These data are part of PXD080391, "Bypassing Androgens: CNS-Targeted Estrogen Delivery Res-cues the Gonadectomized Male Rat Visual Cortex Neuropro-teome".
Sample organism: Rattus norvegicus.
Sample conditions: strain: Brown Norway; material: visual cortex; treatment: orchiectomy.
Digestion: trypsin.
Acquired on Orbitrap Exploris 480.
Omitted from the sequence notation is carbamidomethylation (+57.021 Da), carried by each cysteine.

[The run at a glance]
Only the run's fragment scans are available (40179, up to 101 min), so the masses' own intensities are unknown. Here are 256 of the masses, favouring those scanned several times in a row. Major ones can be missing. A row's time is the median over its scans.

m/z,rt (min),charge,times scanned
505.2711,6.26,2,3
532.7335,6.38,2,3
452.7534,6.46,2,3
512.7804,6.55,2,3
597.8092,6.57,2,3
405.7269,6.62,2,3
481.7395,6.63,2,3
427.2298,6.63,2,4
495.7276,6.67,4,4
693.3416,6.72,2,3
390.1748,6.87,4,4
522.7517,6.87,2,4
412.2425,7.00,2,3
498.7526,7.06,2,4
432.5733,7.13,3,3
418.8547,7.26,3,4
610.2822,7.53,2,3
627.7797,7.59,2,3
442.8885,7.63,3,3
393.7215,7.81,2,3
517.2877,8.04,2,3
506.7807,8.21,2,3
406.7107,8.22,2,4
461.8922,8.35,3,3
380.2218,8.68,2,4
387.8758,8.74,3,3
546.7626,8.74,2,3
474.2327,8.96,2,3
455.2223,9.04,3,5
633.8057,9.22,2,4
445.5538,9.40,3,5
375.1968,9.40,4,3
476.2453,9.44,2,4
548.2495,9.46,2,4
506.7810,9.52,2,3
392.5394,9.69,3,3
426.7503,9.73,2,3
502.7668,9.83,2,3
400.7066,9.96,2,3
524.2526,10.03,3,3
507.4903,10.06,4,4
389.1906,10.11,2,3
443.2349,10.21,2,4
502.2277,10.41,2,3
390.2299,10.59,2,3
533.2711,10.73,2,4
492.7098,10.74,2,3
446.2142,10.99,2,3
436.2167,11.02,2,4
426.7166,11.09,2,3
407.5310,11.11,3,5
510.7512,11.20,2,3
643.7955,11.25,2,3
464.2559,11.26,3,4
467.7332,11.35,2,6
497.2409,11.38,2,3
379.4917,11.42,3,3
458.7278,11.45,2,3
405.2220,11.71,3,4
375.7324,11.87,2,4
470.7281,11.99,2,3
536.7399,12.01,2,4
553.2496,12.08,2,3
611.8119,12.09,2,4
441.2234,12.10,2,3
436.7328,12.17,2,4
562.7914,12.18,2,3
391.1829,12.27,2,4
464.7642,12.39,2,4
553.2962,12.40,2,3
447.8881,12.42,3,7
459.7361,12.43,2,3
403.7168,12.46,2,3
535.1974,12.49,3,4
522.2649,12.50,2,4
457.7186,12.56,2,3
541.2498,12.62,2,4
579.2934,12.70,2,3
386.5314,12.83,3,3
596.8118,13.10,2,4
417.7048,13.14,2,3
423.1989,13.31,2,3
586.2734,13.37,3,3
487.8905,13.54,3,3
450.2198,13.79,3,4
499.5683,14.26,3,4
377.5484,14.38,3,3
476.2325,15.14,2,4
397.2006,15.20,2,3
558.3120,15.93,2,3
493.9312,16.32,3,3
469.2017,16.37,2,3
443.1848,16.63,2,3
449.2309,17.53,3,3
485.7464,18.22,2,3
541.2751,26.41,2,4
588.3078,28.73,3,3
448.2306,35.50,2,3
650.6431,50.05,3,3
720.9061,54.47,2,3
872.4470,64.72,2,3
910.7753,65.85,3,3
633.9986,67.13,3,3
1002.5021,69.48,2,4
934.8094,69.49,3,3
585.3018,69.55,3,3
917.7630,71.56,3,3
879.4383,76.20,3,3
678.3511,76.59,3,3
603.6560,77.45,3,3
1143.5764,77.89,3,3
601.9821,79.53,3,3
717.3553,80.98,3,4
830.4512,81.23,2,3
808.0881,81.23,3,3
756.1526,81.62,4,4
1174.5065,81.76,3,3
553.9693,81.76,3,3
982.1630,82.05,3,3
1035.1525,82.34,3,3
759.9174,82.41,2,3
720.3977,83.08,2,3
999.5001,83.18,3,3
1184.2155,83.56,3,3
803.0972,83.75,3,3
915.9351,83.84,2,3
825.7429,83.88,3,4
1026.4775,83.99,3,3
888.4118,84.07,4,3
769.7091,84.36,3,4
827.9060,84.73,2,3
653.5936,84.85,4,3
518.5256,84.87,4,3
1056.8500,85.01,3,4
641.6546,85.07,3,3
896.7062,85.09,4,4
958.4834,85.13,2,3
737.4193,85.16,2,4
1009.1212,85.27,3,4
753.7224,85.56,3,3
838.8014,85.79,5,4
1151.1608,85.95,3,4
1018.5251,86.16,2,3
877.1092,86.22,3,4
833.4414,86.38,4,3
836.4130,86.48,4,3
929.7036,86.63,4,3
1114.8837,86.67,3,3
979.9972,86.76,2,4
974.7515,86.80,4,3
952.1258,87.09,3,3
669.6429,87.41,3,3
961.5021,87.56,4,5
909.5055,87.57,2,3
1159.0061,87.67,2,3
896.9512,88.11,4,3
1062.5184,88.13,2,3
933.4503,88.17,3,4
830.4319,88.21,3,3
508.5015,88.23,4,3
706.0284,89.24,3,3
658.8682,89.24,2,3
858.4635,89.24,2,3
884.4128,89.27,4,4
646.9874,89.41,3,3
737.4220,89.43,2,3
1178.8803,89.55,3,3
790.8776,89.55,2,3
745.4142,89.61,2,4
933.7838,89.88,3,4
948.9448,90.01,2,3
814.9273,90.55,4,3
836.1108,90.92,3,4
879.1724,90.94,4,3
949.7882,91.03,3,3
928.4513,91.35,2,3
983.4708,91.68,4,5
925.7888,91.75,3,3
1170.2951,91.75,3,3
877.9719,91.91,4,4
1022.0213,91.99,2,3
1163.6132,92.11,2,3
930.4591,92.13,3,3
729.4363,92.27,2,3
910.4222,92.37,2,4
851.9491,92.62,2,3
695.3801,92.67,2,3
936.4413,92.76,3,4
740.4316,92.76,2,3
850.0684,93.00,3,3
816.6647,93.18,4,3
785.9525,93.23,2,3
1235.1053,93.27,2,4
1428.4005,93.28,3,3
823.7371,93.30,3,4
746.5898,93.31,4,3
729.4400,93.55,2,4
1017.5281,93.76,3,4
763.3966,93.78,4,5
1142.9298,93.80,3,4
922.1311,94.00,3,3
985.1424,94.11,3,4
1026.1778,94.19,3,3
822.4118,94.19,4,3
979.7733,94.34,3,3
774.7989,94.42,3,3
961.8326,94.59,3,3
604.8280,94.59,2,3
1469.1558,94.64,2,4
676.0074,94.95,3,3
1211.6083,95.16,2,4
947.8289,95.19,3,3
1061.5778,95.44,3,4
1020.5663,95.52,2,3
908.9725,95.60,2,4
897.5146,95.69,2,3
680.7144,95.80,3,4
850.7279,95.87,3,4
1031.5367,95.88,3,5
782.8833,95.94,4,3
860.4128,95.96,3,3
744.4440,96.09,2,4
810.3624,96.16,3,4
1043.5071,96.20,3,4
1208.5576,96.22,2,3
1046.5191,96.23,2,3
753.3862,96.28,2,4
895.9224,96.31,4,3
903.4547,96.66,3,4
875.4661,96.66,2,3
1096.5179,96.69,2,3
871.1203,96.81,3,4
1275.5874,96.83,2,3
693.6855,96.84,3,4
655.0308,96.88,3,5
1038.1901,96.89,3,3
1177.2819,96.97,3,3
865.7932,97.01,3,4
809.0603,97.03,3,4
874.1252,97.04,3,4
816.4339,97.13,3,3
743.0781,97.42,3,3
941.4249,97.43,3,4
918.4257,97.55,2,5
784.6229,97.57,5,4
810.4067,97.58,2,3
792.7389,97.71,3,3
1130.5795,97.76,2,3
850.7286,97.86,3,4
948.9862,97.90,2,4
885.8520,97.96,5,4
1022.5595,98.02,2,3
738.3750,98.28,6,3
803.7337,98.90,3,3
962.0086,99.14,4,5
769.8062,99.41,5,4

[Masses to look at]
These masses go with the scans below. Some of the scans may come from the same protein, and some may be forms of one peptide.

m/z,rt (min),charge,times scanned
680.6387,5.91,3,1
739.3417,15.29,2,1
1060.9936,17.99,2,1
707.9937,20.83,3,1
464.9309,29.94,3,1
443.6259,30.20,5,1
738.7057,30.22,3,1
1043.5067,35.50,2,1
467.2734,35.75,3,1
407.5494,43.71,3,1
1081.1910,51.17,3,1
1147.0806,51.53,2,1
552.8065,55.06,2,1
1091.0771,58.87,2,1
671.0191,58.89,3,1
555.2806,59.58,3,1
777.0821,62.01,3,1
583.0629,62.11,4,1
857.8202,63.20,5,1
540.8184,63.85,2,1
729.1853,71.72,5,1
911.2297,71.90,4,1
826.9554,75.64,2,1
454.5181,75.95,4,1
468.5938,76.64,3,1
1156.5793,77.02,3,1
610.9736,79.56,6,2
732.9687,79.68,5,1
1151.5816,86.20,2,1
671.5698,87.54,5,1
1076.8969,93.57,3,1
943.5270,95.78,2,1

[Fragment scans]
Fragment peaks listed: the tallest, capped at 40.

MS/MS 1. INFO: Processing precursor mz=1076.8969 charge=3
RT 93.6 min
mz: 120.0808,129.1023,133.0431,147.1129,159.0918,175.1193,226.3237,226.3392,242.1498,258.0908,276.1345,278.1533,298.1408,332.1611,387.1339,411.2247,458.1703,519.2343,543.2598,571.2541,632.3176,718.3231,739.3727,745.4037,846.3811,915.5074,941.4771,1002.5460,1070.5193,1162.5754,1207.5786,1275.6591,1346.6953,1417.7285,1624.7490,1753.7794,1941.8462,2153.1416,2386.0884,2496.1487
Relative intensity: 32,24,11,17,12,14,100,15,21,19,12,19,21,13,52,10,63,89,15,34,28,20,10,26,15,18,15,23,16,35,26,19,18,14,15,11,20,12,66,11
Best match: ASLQELDLGSNKLGNTGIAALCSGLLLPSCR
Certainty: strong
Alternative assignments: none found
Annotated peaks: y1 175.1193; y4 519.2343; y5 632.3176; y6 745.4037; y8 915.5074; y9 1002.5460; y10 1162.5754; y11 1275.6591; y12 1346.6953; y13 1417.7285; b7-H2O 739.3727; internal-GIA 242.1498; imm. C(cam) 133.0431

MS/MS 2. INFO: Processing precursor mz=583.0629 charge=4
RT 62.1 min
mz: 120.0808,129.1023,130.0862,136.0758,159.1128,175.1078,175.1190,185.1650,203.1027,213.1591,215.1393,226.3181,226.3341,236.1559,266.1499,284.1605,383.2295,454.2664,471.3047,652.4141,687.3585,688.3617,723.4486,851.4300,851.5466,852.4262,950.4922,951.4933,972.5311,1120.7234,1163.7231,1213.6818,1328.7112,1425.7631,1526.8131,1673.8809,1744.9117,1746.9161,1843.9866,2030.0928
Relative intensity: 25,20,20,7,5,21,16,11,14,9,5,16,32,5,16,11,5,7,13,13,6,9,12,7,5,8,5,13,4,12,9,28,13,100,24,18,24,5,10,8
Best match: TTPSVVAFTPDGERLVGMPAKR
Certainty: very strong
Alternative assignments: none found
Annotated peaks: y1 175.1190; y4 471.3047; y4^2 236.1559; y11 1213.6818; y12 1328.7112; y13 1425.7631; y14 1526.8131; y15 1673.8809; y16 1744.9117; y17 1843.9866; y19 2030.0928; b2 203.1027; a2 175.1078; internal-LV-CO 185.1650; internal-LV 213.1591; internal-PSV-H2O 266.1499; internal-PSV 284.1605; internal-PSVV 383.2295; internal-PSVVA 454.2664; imm. F 120.0808

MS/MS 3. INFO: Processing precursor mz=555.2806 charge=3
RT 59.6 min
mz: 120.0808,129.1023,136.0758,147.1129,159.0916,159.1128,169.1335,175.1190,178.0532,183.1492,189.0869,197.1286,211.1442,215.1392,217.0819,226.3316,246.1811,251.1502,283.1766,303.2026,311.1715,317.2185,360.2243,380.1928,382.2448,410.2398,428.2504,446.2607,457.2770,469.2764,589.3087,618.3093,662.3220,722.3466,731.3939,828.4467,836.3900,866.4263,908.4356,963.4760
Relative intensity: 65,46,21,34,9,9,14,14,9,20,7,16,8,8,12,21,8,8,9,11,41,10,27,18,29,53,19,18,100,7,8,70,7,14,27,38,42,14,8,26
Best match: ELHLNDNPLGDEGLK
Certainty: very strong
Alternative assignments: none found
Annotated peaks: y1 147.1129; y3 317.2185; y3^2 159.1128; y4 446.2607; y6 618.3093; y7 731.3939; y8 828.4467; b3 380.1928; b6 722.3466; b7 836.3900; y1-H2O 129.1023; y4-H2O 428.2504; b5-H2O 589.3087; a2 215.1392

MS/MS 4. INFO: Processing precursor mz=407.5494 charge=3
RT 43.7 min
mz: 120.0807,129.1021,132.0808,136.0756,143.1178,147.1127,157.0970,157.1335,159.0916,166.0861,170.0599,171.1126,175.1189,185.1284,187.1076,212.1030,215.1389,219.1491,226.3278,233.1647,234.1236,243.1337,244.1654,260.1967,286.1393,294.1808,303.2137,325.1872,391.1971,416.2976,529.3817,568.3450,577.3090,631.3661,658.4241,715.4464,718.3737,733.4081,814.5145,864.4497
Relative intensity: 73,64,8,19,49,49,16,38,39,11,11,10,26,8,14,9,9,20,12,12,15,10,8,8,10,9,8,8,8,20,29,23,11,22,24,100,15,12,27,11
Best match: AVWMEDTKLK
Certainty: very strong
Alternative assignments: none found
Annotated peaks: y1 147.1127; y2 260.1967; y6 733.4081; y7 864.4497; b2 171.1126; y1-H2O 129.1021; a2 143.1178; imm. W 159.0916

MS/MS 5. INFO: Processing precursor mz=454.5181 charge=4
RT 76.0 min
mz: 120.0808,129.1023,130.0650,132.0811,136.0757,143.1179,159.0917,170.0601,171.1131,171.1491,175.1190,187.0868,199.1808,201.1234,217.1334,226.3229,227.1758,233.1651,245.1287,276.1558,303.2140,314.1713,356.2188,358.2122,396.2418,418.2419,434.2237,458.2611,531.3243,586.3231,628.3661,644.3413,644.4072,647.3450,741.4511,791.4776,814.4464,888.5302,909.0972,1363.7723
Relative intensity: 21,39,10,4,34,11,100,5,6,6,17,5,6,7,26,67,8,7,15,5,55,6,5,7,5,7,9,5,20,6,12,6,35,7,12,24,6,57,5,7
Best match: IGIKESLWPFLIDKR
Certainty: very strong
Alternative assignments: none found
Annotated peaks: y1 175.1190; y2 303.2140; y3 418.2419; y4 531.3243; y5 644.4072; y6 791.4776; y6^2 396.2418; y7 888.5302; b2 171.1131; b6 628.3661; b7 741.4511; b10^2 586.3231; a2 143.1179; internal-LI-CO 199.1808; internal-SL 201.1234; internal-PF-CO 217.1334; internal-LI 227.1758; internal-PF 245.1287; internal-PFL 358.2122; internal-IKES 458.2611; imm. F 120.0808; imm. W 159.0917

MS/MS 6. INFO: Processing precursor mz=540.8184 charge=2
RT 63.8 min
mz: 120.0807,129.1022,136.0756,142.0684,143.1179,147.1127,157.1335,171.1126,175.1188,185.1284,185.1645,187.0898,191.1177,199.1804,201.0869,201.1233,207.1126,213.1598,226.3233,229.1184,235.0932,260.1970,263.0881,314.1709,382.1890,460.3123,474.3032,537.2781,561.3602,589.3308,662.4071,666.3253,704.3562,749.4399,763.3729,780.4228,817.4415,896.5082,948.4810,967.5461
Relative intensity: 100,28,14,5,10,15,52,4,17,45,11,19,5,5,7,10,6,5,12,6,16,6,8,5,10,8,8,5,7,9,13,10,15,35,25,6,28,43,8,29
Best match: IAFSTTSLLK
Certainty: very strong
Alternative assignments: none found
Annotated peaks: y1 147.1127; y2 260.1970; y4 460.3123; y5 561.3602; y6 662.4071; y7 749.4399; y8 896.5082; y9 967.5461; b2 185.1284; y1-H2O 129.1022; a2 157.1335; internal-SL 201.1233; imm. F 120.0807
Probable co-eluting peptide: MMLDDIVSR (2+), giving y1 175.1188; b2 263.0881; y4 474.3032; y5 589.3308; y6 704.3562; y7 817.4415; y8 948.4810

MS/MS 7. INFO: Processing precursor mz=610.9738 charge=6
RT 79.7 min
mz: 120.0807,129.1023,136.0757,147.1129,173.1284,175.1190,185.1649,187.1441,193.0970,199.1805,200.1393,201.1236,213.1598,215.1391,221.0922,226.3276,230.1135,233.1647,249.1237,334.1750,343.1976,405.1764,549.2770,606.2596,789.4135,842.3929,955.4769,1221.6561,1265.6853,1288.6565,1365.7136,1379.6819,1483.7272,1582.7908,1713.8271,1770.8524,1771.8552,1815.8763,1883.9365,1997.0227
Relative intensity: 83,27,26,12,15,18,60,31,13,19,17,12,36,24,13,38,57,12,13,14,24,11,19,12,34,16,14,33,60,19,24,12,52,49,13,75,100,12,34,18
Best match: FEQVNLLDSEAVHHLIHDFQPHVIVHCAAER
Certainty: weak
Alternative assignments: none found
Annotated peaks: y1 175.1190; y5 606.2596; y7 842.3929; y8 955.4769; y11 1288.6565; y15 1815.8763; b3 405.1764; a2 249.1237; imm. F 120.0807

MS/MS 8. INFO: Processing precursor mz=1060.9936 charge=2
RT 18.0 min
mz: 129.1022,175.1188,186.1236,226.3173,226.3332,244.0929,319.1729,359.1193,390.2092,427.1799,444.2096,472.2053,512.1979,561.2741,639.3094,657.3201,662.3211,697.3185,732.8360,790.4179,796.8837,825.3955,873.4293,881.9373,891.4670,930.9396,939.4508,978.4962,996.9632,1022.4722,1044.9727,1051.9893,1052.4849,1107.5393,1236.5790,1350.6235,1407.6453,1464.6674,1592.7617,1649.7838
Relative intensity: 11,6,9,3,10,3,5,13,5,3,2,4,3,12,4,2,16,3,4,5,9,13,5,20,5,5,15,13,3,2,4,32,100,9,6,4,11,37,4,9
Best match: QDDLGKGGNEESTKTGNAGSR
Certainty: very strong
Alternative assignments: none found
Annotated peaks: y1 175.1188; y3 319.1729; y4 390.2092; y6 561.2741; y7 662.3211; y8 790.4179; y9 891.4670; y10 978.4962; y11 1107.5393; y12 1236.5790; y13 1350.6235; y14 1407.6453; y15 1464.6674; y15^2 732.8360; y16 1592.7617; y16^2 796.8837; y17 1649.7838; y17^2 825.3955; y18^2 881.9373; y19^2 939.4508; y20^2 996.9632; b2 244.0929; b3 359.1193; b4 472.2053; b6 657.3201; y18-NH3^2 873.4293; y19-NH3^2 930.9396; b5-NH3 512.1979; b6-H2O 639.3094; b7-NH3 697.3185; a4 444.2096; precursor-H2O^2 1051.9893; precursor-NH3^2 1052.4849; internal-GK 186.1236

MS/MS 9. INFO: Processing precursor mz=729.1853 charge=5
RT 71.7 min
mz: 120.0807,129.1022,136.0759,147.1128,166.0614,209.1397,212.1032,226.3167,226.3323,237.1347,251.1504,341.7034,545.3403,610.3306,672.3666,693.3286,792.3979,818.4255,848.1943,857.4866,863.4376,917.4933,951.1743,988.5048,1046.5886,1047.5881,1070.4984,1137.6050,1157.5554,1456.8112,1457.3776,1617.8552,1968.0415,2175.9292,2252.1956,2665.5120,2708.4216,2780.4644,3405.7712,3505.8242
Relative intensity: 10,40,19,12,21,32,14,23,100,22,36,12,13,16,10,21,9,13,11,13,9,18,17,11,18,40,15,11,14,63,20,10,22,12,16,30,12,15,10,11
Best match: HVGDLGNVAAGKDGVANVSIEDRVISLSGEHSIIGR
Certainty: strong
Alternative assignments: none found
Annotated peaks: y5 545.3403; y6^2 341.7034; y18 1968.0415; y21 2252.1956; y26 2708.4216; y34 3405.7712; b2 237.1347; b7 693.3286; b8 792.3979; b9 863.4376; a2 209.1397

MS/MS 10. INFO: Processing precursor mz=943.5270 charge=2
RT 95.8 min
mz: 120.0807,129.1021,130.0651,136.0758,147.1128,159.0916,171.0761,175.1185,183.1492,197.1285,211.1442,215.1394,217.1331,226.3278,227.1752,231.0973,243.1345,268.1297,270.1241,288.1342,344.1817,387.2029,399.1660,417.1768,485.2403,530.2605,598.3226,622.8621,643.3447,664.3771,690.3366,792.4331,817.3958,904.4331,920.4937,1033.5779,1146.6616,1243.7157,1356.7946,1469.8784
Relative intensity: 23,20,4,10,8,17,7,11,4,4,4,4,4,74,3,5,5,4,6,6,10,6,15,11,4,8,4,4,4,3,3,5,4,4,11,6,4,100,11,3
Best match: WTELLPLIQQYQVVR
Certainty: very strong
Alternative assignments: none found
Annotated peaks: y1 175.1185; y5 664.3771; y6 792.4331; y7 920.4937; y8 1033.5779; y9 1146.6616; y10 1243.7157; y11 1356.7946; y12 1469.8784; b2 288.1342; b3 417.1768; b4 530.2605; b5 643.3447; b2-H2O 270.1241; b3-H2O 399.1660; internal-LP-CO 183.1492; internal-LP 211.1442; internal-EL-CO 215.1394; internal-LL 227.1752; internal-TE 231.0973; internal-EL 243.1345; internal-TEL 344.1817; imm. Y 136.0758; imm. W 159.0916

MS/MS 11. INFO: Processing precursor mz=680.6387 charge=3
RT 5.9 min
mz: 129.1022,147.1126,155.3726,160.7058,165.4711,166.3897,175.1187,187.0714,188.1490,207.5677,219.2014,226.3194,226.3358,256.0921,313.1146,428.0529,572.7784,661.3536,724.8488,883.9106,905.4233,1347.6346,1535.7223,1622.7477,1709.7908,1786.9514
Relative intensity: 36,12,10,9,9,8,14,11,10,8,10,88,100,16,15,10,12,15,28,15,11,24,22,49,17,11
Best match: EGSGSSSTGEQKEDQKEEK
Certainty: very strong
Alternative assignments: none found
Annotated peaks: y1 147.1126; y5 661.3536; y7 905.4233; y11 1347.6346; y12^2 724.8488; y13 1535.7223; y14 1622.7477; y15 1709.7908; y16^2 883.9106; b2 187.0714; y1-H2O 129.1022; y9-NH3^2 572.7784; b3-H2O 256.0921; b4-H2O 313.1146

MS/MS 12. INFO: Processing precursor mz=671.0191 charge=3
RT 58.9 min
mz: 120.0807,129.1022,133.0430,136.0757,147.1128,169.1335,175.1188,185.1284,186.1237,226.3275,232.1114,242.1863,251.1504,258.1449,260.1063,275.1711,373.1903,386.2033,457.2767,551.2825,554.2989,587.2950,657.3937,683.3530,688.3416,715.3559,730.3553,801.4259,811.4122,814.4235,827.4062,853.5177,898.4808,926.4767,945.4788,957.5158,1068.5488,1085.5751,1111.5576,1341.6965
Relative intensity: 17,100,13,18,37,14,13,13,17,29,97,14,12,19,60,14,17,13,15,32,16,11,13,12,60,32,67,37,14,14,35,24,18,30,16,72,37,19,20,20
Best match: CVLKGDGPVQGVIHFEQK
Certainty: very strong
Alternative assignments: none found
Annotated peaks: y1 147.1128; y2 275.1711; y4 551.2825; y5 688.3416; y6 801.4259; y8 957.5158; y9 1085.5751; b2 260.1063; b3 373.1903; b7 730.3553; b8 827.4062; b9 926.4767; b11 1111.5576; y1-H2O 129.1022; y2-NH3 258.1449; y3-H2O 386.2033; y9-NH3 1068.5488; a1 133.0430; a2 232.1114; a9 898.4808; internal-KG 186.1237; internal-LK 242.1863; internal-IH 251.1504; imm. F 120.0807

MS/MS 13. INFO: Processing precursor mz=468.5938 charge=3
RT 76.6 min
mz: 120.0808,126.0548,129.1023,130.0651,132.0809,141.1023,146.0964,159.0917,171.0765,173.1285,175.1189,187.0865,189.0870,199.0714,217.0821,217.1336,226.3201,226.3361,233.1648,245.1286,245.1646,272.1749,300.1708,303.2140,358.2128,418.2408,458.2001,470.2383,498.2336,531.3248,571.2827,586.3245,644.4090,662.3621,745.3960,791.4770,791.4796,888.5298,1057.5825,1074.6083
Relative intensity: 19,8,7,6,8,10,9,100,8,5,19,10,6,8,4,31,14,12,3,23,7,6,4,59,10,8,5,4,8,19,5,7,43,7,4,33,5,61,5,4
Compared with scan 5, this peptide measures about 411.28 Da lighter. Shared peaks include scan 5's y1, y2, y3, y4, y5, y6 and y7. Shifted by that mass: scan 5's b6 to 217.0821 (b2 here).
Best match: ESLWPFLIDKR
Certainty: very strong
Alternative assignments: none found
Annotated peaks: y1 175.1189; y2 303.2140; y3 418.2408; y4 531.3248; y5 644.4090; y6 791.4770; y7 888.5298; y8 1074.6083; b2 217.0821; y8-NH3 1057.5825; b2-H2O 199.0714; b4-H2O 498.2336; a2 189.0870; internal-PF-CO 217.1336; internal-PF 245.1286; internal-LW-CO 272.1749; internal-LW 300.1708; internal-PFL 358.2128; internal-PFLID 586.3245; imm. F 120.0808; imm. W 159.0917

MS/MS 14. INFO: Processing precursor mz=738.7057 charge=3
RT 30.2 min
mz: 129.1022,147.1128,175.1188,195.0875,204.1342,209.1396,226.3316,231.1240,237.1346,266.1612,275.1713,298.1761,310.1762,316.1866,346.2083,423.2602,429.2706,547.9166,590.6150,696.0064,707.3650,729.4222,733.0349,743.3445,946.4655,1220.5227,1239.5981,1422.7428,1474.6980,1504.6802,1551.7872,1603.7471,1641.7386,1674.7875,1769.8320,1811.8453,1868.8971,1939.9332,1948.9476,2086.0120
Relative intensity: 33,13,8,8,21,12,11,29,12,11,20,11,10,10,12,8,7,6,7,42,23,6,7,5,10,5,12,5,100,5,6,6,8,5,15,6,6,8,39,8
Best match: KHGGPADEERHVGDLGNVAAGK
Certainty: very strong
Alternative assignments: none found
Annotated peaks: y1 147.1128; y2 204.1342; y3 275.1713; y4 346.2083; y8 729.4222; y14 1422.7428; y15 1551.7872; y19^2 946.4655; y20 1948.9476; y21 2086.0120; y21^3 696.0064; b2 266.1612; b14^2 743.3445; b17 1769.8320; b18 1868.8971; b19 1939.9332; y1-H2O 129.1022; precursor-NH3^3 733.0349

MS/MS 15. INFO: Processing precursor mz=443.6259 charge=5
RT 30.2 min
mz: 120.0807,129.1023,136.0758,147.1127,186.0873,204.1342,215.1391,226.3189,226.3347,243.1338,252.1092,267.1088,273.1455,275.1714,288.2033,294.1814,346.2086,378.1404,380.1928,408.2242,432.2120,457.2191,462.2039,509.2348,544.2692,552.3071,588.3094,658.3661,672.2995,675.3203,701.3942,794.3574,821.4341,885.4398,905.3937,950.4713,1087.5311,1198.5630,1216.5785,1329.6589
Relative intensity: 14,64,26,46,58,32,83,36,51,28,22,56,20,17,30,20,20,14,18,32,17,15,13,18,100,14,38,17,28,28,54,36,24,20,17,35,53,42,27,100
The same neutral mass as scan 14, in a different charge state and at about the same time. Shared peaks include that scan's y1, y2, y3 and y4.
Best match: KHGGPADEERHVGDLGNVAAGK
Certainty: weak
Alternative assignments: none found
Annotated peaks: y1 147.1127; y2 204.1342; y3 275.1714; y4 346.2086; y1-H2O 129.1023
Probable co-eluting peptide: LEHEYIHNFK (3+), giving b2 243.1338; y2 294.1814; b3 380.1928; y3 408.2242; b4 509.2348; y5 658.3661; b5 672.2995; y6 821.4341; y7 950.4713; y8 1087.5311; y9 1216.5785

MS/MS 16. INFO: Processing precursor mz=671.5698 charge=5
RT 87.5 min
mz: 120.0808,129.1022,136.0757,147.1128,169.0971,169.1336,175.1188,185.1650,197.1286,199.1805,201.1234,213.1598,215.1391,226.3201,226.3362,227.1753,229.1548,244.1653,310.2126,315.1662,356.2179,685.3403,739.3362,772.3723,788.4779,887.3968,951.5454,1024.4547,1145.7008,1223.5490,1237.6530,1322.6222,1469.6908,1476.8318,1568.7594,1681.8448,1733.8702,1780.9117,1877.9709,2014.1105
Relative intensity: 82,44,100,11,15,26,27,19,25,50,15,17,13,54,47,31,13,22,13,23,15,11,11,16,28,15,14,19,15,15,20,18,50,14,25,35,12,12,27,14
Best match: LLEVAPARPVVPAYPVLVFVAQHDSPEFHR
Certainty: very strong
Alternative assignments: none found
Annotated peaks: y1 175.1188; y5 685.3403; y6 772.3723; y7 887.3968; y8 1024.4547; y10 1223.5490; y11 1322.6222; y12 1469.6908; y13 1568.7594; y14 1681.8448; y15 1780.9117; y16 1877.9709; b2 227.1753; b3 356.2179; b11 1145.7008; a2 199.1805; internal-AP 169.0971; internal-PV-CO 169.1336; internal-VL-CO 185.1650; internal-PV 197.1286; internal-VL 213.1598; internal-PVL 310.2126; imm. F 120.0808; imm. Y 136.0757

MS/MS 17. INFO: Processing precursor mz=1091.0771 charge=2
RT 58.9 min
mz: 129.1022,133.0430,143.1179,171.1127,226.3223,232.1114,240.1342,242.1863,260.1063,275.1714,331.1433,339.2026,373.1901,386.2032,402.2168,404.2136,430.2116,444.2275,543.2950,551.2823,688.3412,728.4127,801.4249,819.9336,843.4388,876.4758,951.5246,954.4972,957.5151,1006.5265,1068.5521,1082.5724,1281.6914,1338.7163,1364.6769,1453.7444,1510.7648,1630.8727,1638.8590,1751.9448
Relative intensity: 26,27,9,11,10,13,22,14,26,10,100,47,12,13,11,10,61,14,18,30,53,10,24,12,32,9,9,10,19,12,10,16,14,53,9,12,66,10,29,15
Compared with scan 12, the neutral mass is about 170.10 Da heavier. The peaks in common include that scan's y2, y4, y5, y6 and y8. Moved by the same mass: scan 12's b2 to 430.2116 (b4 here), b3 to 543.2950 (b5 here).
Best match: AVCVLKGDGPVQGVIHFEQK
Certainty: very strong
Alternative assignments: none found
Annotated peaks: y2 275.1714; y3 404.2136; y4 551.2823; y5 688.3412; y6 801.4249; y8 957.5151; y11 1281.6914; y12 1338.7163; y13 1453.7444; y14 1510.7648; y15 1638.8590; y15^2 819.9336; y16 1751.9448; y16^2 876.4758; b2 171.1127; b3 331.1433; b4 430.2116; b5 543.2950; b7 728.4127; b8 843.4388; b16 1630.8727; y1-H2O 129.1022; y3-H2O 386.2032; y9-NH3 1068.5521; a2 143.1179; a4 402.2168; precursor-NH3^2 1082.5724; internal-VC-CO 232.1114; internal-LK 242.1863; internal-VC 260.1063; internal-CVL 373.1901; imm. C(cam) 133.0430

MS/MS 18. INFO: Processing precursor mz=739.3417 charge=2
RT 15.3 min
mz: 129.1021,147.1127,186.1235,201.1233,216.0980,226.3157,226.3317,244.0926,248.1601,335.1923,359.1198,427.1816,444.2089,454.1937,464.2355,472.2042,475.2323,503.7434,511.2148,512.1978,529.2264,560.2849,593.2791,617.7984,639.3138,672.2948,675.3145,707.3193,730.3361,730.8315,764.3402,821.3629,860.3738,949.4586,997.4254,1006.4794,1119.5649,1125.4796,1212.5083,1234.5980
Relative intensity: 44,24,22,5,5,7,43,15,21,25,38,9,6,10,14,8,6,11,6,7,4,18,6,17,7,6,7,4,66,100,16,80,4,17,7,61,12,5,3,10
Relative to scan 8, the neutral mass is about 643.30 Da lighter. Shared peaks include scan 8's b2, b3 and b4. Moved by the same mass: that scan's y8 to 147.1127 (y1 here), y9 to 248.1601 (y2 here), y10 to 335.1923 (y3 here), y11 to 464.2355 (y4 here), y12 to 593.2791 (y5 here).
Best match: QDDLGKGGNEESTK
Certainty: very strong
Alternative assignments: none found
Annotated peaks: y1 147.1127; y2 248.1601; y3 335.1923; y4 464.2355; y5 593.2791; y6 707.3193; y7 764.3402; y8 821.3629; y9 949.4586; y9^2 475.2323; y10 1006.4794; y10^2 503.7434; y11 1119.5649; y11^2 560.2849; y12 1234.5980; y12^2 617.7984; y13^2 675.3145; b2 244.0926; b3 359.1198; b4 472.2042; b5 529.2264; y1-H2O 129.1021; b4-H2O 454.1937; b5-H2O 511.2148; b5-NH3 512.1978; b6-H2O 639.3138; b10-NH3 997.4254; b11-H2O 1125.4796; b12-H2O 1212.5083; a2 216.0980; a4 444.2089; precursor-H2O^2 730.3361; precursor-NH3^2 730.8315; internal-GK 186.1235

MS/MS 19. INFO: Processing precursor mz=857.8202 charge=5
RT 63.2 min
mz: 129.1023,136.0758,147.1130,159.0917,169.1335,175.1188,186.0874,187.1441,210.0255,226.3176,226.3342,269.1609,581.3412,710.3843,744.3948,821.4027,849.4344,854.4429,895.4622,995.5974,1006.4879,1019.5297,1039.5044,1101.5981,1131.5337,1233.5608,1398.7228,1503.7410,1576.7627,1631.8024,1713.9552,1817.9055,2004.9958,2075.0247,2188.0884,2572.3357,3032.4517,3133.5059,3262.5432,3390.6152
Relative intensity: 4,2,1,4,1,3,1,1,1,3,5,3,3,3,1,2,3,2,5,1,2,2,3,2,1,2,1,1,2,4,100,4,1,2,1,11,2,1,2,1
Best match: LANTQRPTHIHESFGQWAITHRDDGYTEQGQEALQHL
Certainty: strong
Alternative assignments: none found
Annotated peaks: y2 269.1609; y5 581.3412; y6 710.3843; y8 895.4622; b9 1019.5297; b12 1398.7228; b16 1817.9055; b18 2075.0247; b19 2188.0884; b26 3032.4517; b27 3133.5059; b28 3262.5432; b29 3390.6152; y9-NH3 1006.4879; imm. Y 136.0758; imm. W 159.0917

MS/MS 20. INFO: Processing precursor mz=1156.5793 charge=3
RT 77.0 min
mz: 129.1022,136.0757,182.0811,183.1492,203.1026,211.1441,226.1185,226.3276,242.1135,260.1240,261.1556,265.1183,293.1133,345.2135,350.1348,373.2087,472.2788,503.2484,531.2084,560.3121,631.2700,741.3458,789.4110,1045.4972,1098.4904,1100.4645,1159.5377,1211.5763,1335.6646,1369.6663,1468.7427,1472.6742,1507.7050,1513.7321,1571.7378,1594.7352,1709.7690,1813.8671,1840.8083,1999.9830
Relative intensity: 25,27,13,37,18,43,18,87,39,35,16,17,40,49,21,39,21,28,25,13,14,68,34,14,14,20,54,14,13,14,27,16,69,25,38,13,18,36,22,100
Best match: DSENKGPAFVNPLVPENKEEEELITQGELNK
Certainty: strong
Alternative assignments: none found
Annotated peaks: y2 261.1556; y7 789.4110; y17 1999.9830; b6 631.2700; b10 1045.4972; b11 1159.5377; b13 1369.6663; b14 1468.7427; y1-H2O 129.1022; y13-H2O 1513.7321; internal-GPA 226.1185

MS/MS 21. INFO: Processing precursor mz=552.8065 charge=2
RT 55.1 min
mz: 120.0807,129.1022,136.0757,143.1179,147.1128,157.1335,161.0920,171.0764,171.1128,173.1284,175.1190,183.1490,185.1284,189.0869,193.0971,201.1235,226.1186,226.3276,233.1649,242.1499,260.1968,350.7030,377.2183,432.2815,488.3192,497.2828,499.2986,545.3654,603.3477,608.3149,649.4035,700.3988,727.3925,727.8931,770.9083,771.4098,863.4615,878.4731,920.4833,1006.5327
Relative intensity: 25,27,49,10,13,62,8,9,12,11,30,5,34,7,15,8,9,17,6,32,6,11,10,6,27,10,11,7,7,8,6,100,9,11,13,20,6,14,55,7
Best match: ALGYPDTVLR
Certainty: very strong
Alternative assignments: none found
Annotated peaks: y1 175.1190; y4 488.3192; y5 603.3477; y6 700.3988; y6^2 350.7030; y7 863.4615; y8 920.4833; b2 185.1284; b3 242.1499; a2 157.1335; internal-LG-CO 143.1179; internal-LG 171.1128; internal-TV-CO 173.1284; internal-TV 201.1235; imm. Y 136.0757

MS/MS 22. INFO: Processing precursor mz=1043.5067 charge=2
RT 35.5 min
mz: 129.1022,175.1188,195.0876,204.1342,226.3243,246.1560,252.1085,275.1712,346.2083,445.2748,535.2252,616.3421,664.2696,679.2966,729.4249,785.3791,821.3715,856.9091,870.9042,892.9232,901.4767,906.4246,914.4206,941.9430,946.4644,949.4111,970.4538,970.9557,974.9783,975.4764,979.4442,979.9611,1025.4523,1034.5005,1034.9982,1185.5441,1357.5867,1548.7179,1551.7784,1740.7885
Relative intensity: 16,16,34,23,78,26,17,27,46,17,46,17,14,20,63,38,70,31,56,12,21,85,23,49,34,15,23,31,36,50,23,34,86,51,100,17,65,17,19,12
Against scan 14, this peptide measures about 128.10 Da lighter. Shared peaks include scan 14's y2, y3, y4, y8, y15 and y19^2. Moved by the same mass, divided by the ion's charge: that scan's b14^2 to 679.2966 (b13^2 here), b18 to 1740.7885 (b17 here).
Best match: HGGPADEERHVGDLGNVAAGK
Certainty: very strong
Alternative assignments: none found
Annotated peaks: y2 204.1342; y3 275.1712; y4 346.2083; y5 445.2748; y7 616.3421; y8 729.4249; y10 901.4767; y15 1551.7784; y19^2 946.4644; y20^2 974.9783; b2 195.0876; b3 252.1085; b6 535.2252; b7 664.2696; b9 949.4111; b11 1185.5441; b13 1357.5867; b13^2 679.2966; b16^2 821.3715; b17 1740.7885; b17^2 870.9042; b18^2 906.4246; b19^2 941.9430; b20^2 970.4538; y1-H2O 129.1022; precursor-H2O^2 1034.5005; precursor-NH3^2 1034.9982; b20^2 iso1 970.9557; y20^2 iso1 975.4764

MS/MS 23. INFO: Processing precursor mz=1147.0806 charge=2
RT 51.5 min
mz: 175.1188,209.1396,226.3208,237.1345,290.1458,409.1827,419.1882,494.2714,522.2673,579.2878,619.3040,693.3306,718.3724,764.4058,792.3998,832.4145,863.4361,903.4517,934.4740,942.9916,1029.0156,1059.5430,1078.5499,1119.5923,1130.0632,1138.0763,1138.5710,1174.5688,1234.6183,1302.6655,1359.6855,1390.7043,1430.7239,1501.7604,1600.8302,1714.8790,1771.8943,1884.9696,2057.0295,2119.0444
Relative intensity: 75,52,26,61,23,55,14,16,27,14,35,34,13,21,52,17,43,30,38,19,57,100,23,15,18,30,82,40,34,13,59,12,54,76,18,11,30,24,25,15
Against scan 9, the neutral mass is about 1348.74 Da lighter. Recurring here: that scan's b2, b7, b8 and b9. Moved by the same mass: scan 9's y18 to 619.3040 (y5 here), y21 to 903.4517 (y8 here), y26 to 1359.6855 (y13 here), y34 to 2057.0295 (y21 here).
Best match: HVGDLGNVAAGKDGVANVSIEDR
Certainty: very strong
Alternative assignments: none found
Annotated peaks: y1 175.1188; y2 290.1458; y3 419.1882; y5 619.3040; y6 718.3724; y7 832.4145; y8 903.4517; y10 1059.5430; y11 1174.5688; y12 1302.6655; y13 1359.6855; y14 1430.7239; y15 1501.7604; y16 1600.8302; y17 1714.8790; y18 1771.8943; y19 1884.9696; y19^2 942.9916; y21 2057.0295; y21^2 1029.0156; y22^2 1078.5499; b2 237.1345; b4 409.1827; b5 522.2673; b6 579.2878; b7 693.3306; b8 792.3998; b9 863.4361; b10 934.4740; b12 1119.5923; b13 1234.6183; b15 1390.7043; b22 2119.0444; a2 209.1396; a5 494.2714; a8 764.4058; precursor-H2O^2 1138.0763; precursor-NH3^2 1138.5710

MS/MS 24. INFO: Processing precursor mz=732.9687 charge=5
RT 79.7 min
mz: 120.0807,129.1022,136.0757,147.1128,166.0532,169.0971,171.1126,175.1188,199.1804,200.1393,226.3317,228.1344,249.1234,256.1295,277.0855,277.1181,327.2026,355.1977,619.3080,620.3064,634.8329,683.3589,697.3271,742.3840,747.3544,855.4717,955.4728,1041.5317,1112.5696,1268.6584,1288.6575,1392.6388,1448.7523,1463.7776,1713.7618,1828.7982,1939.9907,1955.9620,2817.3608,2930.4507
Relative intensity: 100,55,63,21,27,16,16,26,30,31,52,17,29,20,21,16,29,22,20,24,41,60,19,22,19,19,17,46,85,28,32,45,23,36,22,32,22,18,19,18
Best match: FEQVNLLDSEAVHHLIHDFQPHVIVHCAAER
Certainty: weak
Alternative assignments: none found
Annotated peaks: y1 175.1188; y8 955.4728; y11 1288.6575; y24 2817.3608; y25 2930.4507; b2 277.1181; a2 249.1234; internal-VNL 327.2026; imm. F 120.0807

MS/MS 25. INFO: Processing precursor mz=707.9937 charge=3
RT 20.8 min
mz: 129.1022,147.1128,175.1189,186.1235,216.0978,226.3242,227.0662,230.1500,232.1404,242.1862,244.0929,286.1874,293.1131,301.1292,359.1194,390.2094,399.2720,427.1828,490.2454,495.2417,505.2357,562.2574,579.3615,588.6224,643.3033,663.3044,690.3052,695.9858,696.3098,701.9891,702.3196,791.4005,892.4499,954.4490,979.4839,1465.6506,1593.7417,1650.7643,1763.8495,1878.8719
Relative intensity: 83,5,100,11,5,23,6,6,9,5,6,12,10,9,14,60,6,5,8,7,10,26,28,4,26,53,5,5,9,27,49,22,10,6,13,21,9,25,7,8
Against scan 8, the neutral mass is about 0.99 Da heavier. Recurring here: scan 8's b2, b3, y1 and y4. Moved by the same mass: scan 8's y6 to 562.2574, y7 to 663.3044, y8 to 791.4005, y9 to 892.4499, y10 to 979.4839.
Best match: QDDLGKGGNEESTKTGN(deam)AGSR
Certainty: very strong
Alternative assignments: none found
Annotated peaks: y1 175.1189; y4 390.2094; y5 505.2357; y6 562.2574; y7 663.3044; y8 791.4005; y9 892.4499; y10 979.4839; y10^2 490.2454; y15 1465.6506; y16 1593.7417; y17 1650.7643; y18 1763.8495; y18^3 588.6224; y19 1878.8719; b2 244.0929; b3 359.1194; y14-NH3^2 696.3098; b2-NH3 227.0662; a2 216.0978; precursor-H2O^3 701.9891; precursor-NH3^3 702.3196; internal-GK 186.1235; internal-TK 230.1500

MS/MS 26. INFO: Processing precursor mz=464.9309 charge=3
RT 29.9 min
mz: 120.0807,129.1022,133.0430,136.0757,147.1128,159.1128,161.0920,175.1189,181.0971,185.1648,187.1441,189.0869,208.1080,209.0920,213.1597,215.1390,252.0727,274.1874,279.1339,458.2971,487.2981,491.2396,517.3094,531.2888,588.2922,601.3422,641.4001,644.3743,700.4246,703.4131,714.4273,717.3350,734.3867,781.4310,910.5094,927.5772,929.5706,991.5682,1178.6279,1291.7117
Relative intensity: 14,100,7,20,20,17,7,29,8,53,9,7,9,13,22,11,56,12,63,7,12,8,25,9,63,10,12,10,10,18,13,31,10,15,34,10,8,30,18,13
Best match: ICKPLHIQEVR
Certainty: strong
Alternative assignments: none found
Annotated peaks: y1 175.1189; y2 274.1874; y4 531.2888; y5 644.3743; y6 781.4310; y8 991.5682; imm. C(cam) 133.0430

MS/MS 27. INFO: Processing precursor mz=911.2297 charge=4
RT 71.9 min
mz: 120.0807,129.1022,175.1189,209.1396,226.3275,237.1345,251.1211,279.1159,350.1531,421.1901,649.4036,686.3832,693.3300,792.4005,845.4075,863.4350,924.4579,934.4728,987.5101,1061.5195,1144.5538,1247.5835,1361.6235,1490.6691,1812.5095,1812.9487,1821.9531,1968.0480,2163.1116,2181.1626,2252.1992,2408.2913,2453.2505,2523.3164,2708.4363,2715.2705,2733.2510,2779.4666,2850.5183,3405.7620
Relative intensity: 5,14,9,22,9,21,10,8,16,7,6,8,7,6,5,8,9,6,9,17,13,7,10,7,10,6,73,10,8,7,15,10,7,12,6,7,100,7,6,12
Same neutral mass as scan 9, at another charge and at about the same time. The peaks in common include scan 9's b2, b7, b8, b9, y18, y21, y26 and y34.
Best match: HVGDLGNVAAGKDGVANVSIEDRVISLSGEHSIIGR
Certainty: strong
Alternative assignments: none found
Annotated peaks: y1 175.1189; y18 1968.0480; y20 2181.1626; y21 2252.1992; y23 2408.2913; y24 2523.3164; y26 2708.4363; y27 2779.4666; y28 2850.5183; y34 3405.7620; b2 237.1345; b7 693.3300; b8 792.4005; b9 863.4350; b10 934.4728; b30^3 987.5101; a2 209.1396
Probable co-eluting peptide: GRQYPWGVAEVENGEHCDFTILR (3+), giving y5 649.4036; b7 845.4075; y7 924.4579; y8 1061.5195; b10 1144.5538; y10 1247.5835; y11 1361.6235; y12 1490.6691

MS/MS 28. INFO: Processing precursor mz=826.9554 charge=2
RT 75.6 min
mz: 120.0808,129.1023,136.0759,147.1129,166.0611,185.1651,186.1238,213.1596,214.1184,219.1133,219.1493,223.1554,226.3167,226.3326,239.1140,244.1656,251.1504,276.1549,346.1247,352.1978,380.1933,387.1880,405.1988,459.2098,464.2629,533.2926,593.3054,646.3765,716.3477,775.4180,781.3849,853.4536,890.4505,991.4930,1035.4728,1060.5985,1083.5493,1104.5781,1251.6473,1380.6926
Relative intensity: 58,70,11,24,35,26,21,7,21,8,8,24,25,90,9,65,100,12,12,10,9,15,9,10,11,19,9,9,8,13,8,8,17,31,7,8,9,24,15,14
Best match: NVIHELFLNTLDPK
Certainty: strong
Alternative assignments: none found
Annotated peaks: y1 147.1129; y2 244.1656; y9 1060.5985; b2 214.1184; b4 464.2629; b5 593.3054; b7 853.4536; y1-H2O 129.1023; a2 186.1238; internal-IHE 380.1933; imm. F 120.0808

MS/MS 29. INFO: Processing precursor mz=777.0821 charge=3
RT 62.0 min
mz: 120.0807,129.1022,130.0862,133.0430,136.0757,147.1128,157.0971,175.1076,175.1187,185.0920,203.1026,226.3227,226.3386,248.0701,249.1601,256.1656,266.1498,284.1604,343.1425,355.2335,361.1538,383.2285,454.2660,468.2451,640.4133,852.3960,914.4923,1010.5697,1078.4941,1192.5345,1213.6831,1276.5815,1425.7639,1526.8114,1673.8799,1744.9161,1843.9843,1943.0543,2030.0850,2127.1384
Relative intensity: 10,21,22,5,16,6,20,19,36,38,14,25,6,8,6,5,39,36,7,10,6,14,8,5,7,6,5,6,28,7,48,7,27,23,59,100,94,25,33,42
The same neutral mass as scan 2, at another charge and at about the same time. Recurring here: that scan's y1, y11, y13, y14, y15, y16, y17 and y19.
Best match: TTPSVVAFTPDGERLVGMPAKR
Certainty: strong
Alternative assignments: none found
Annotated peaks: y1 175.1187; y11 1213.6831; y13 1425.7639; y14 1526.8114; y15 1673.8799; y16 1744.9161; y17 1843.9843; y18 1943.0543; y19 2030.0850; y20 2127.1384; b2 203.1026; b2-H2O 185.0920; b5-H2O 468.2451; a2 175.1076; internal-VG-CO 129.1022; internal-VG 157.0971; internal-PSV-H2O 266.1498; internal-PSV 284.1604; internal-PSVV 383.2285; internal-PSVVA 454.2660; imm. F 120.0807
Probable co-eluting peptide: CSLNPEWNETFR (2+), giving b2 248.0701; b3 361.1538; y6 852.3960; y8 1078.4941; y9 1192.5345

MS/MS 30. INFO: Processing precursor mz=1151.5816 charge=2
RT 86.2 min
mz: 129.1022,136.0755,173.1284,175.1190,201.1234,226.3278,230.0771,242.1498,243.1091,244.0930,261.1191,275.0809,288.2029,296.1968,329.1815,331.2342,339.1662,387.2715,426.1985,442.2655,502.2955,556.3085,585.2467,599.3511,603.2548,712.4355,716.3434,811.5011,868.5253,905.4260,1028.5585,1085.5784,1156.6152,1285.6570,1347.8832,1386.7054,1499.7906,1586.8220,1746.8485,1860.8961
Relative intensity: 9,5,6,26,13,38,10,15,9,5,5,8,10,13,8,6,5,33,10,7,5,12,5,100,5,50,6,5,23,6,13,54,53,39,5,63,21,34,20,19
Best match: LSLQNCSLTEAGCGVLPDVLR
Certainty: very strong
Alternative assignments: none found
Annotated peaks: y1 175.1190; y2 288.2029; y3 387.2715; y4 502.2955; y5 599.3511; y6 712.4355; y7 811.5011; y8 868.5253; y9 1028.5585; y10 1085.5784; y11 1156.6152; y12 1285.6570; y13 1386.7054; y14 1499.7906; y15 1586.8220; y16 1746.8485; y17 1860.8961; b2 201.1234; b4 442.2655; b5 556.3085; b6 716.3434; b3-H2O 296.1968; a2 173.1284; internal-LQ 242.1498; internal-QN 243.1091; internal-NC 275.0809; internal-SLQ 329.1815

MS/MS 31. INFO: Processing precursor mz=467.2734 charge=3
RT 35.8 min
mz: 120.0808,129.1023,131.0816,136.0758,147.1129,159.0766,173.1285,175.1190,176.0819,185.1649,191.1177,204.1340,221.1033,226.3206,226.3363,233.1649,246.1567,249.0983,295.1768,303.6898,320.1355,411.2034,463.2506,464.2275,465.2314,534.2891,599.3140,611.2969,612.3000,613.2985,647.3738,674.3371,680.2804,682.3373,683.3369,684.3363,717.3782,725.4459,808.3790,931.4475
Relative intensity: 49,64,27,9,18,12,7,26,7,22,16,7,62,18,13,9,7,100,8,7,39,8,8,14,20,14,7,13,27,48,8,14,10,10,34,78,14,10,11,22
Best match: KLLHNFLATSQK
Certainty: strong
Alternative assignments: none found
Annotated peaks: y1 147.1129; y4 463.2506; y5 534.2891; y6 647.3738; b5^2 303.6898; y1-H2O 129.1023; b5-NH3^2 295.1768; imm. F 120.0808

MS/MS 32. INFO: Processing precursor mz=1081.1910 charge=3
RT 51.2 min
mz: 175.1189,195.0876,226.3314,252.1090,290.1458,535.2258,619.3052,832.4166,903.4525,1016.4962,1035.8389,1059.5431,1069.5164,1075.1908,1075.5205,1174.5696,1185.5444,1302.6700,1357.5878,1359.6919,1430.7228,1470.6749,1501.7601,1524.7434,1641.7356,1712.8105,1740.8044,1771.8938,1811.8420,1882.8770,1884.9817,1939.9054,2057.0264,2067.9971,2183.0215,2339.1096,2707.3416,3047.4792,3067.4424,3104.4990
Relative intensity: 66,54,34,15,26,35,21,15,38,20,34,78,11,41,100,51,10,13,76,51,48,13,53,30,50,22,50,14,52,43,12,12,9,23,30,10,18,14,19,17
Compared with scan 23, the neutral mass is about 948.40 Da heavier. Shared peaks include scan 23's y11, y12, y13, y14, y15, y18, y19 and y21. Moved by the same mass: scan 23's b2 to 1185.5444 (b11 here), b4 to 1357.5878 (b13 here), b5 to 1470.6749 (b14 here), b7 to 1641.7356 (b16 here), b8 to 1740.8044 (b17 here).
Best match: HGGPADEERHVGDLGNVAAGKDGVANVSIEDR
Certainty: very strong
Alternative assignments: none found
Annotated peaks: y1 175.1189; y2 290.1458; y5 619.3052; y7 832.4166; y8 903.4525; y10 1059.5431; y11 1174.5696; y12 1302.6700; y13 1359.6919; y14 1430.7228; y15 1501.7601; y18 1771.8938; y19 1884.9817; y21 2057.0264; y26 2707.3416; y30 3047.4792; y30^3 1016.4962; y31 3104.4990; b2 195.0876; b3 252.1090; b6 535.2258; b11 1185.5444; b13 1357.5878; b14 1470.6749; b16 1641.7356; b17 1740.8044; b18 1811.8420; b19 1882.8770; b20 1939.9054; b21 2067.9971; b22 2183.0215; b24 2339.1096; b31 3067.4424; a17 1712.8105; precursor-H2O^3 1075.1908; precursor-NH3^3 1075.5205

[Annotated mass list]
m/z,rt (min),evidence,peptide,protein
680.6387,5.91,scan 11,EGSGSSSTGEQKEDQKEEK,Hspa9
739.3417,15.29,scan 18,QDDLGKGGNEESTK,Sod1
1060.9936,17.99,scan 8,QDDLGKGGNEESTKTGNAGSR,Sod1
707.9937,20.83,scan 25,QDDLGKGGNEESTKTGN(deam)AGSR,Sod1
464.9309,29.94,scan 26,ICKPLHIQEVR,Acot9
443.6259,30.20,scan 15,KHGGPADEERHVGDLGNVAAGK (uncertain),"Sod1, if the peptide is right"
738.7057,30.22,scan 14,KHGGPADEERHVGDLGNVAAGK,Sod1
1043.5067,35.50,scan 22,HGGPADEERHVGDLGNVAAGK,Sod1
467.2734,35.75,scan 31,KLLHNFLATSQK,Acot9
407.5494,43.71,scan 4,AVWMEDTKLK,Acot9
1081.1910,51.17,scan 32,HGGPADEERHVGDLGNVAAGKDGVANVSIEDR,Sod1
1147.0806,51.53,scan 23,HVGDLGNVAAGKDGVANVSIEDR,Sod1
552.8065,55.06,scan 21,ALGYPDTVLR,Rnh1
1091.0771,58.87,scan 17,AVCVLKGDGPVQGVIHFEQK,Sod1
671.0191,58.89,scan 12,CVLKGDGPVQGVIHFEQK,Sod1
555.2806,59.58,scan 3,ELHLNDNPLGDEGLK,Rnh1
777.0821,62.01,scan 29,TTPSVVAFTPDGERLVGMPAKR,Hspa9
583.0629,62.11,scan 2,TTPSVVAFTPDGERLVGMPAKR,Hspa9
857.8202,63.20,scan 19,LANTQRPTHIHESFGQWAITHRDDGYTEQGQEALQHL,Rilpl1
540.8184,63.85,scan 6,IAFSTTSLLK,Acot9
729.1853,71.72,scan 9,HVGDLGNVAAGKDGVANVSIEDRVISLSGEHSIIGR,Sod1
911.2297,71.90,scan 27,HVGDLGNVAAGKDGVANVSIEDRVISLSGEHSIIGR,Sod1
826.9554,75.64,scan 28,NVIHELFLNTLDPK,Acot9
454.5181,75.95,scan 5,IGIKESLWPFLIDKR,Mat2b
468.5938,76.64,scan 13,ESLWPFLIDKR,Mat2b
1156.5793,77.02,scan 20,DSENKGPAFVNPLVPENKEEEELITQGELNK,Acot9
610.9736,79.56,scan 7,FEQVNLLDSEAVHHLIHDFQPHVIVHCAAER (uncertain),"Mat2b, if the peptide is right"
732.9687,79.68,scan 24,FEQVNLLDSEAVHHLIHDFQPHVIVHCAAER (uncertain),"Mat2b, if the peptide is right"
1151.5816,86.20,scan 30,LSLQNCSLTEAGCGVLPDVLR,Rnh1
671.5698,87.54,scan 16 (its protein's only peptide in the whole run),LLEVAPARPVVPAYPVLVFVAQHDSPEFHR,Afmid (rests on one peptide)
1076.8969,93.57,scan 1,ASLQELDLGSNKLGNTGIAALCSGLLLPSCR,Rnh1
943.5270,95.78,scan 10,WTELLPLIQQYQVVR,Rnh1

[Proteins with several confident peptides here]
- Scans 1, 3, 10, 21 and 30: 5 peptides of Ribonuclease inhibitor (Rnh1, P29315). These scans cover residues 15-29, 85-105, 112-126, 222-252 and 359-368 of its 456 residues.
- Scans 2, 11 and 29: 2 peptides of Stress-70 protein, mitochondrial (Hspa9, P48721). These scans cover residues 86-107 and 660-678 of its 679 residues.
- Scans 4, 6, 20, 26, 28 and 31: 6 peptides of Acyl-CoA thioesterase 9 (Acot9, F7ETS0). These scans cover residues 30-40, 64-75, 213-243, 247-256, 265-278 and 291-300 of its 445 residues.
- Scans 5 and 13: 2 peptides of Methionine adenosyltransferase 2 subunit beta (Mat2b, Q5U2R0). These scans cover residues 313-327 of its 334 residues. Scans 7 and 24 may belong here too.
- Scans 8, 9, 12, 14, 17, 18, 22, 23, 25, 27 and 32: 9 peptides of Superoxide dismutase [Cu-Zn] (Sod1, P07632). These scans cover residues 5-24, 71-116 and 124-144 of its 154 residues. Scan 15 may belong here too.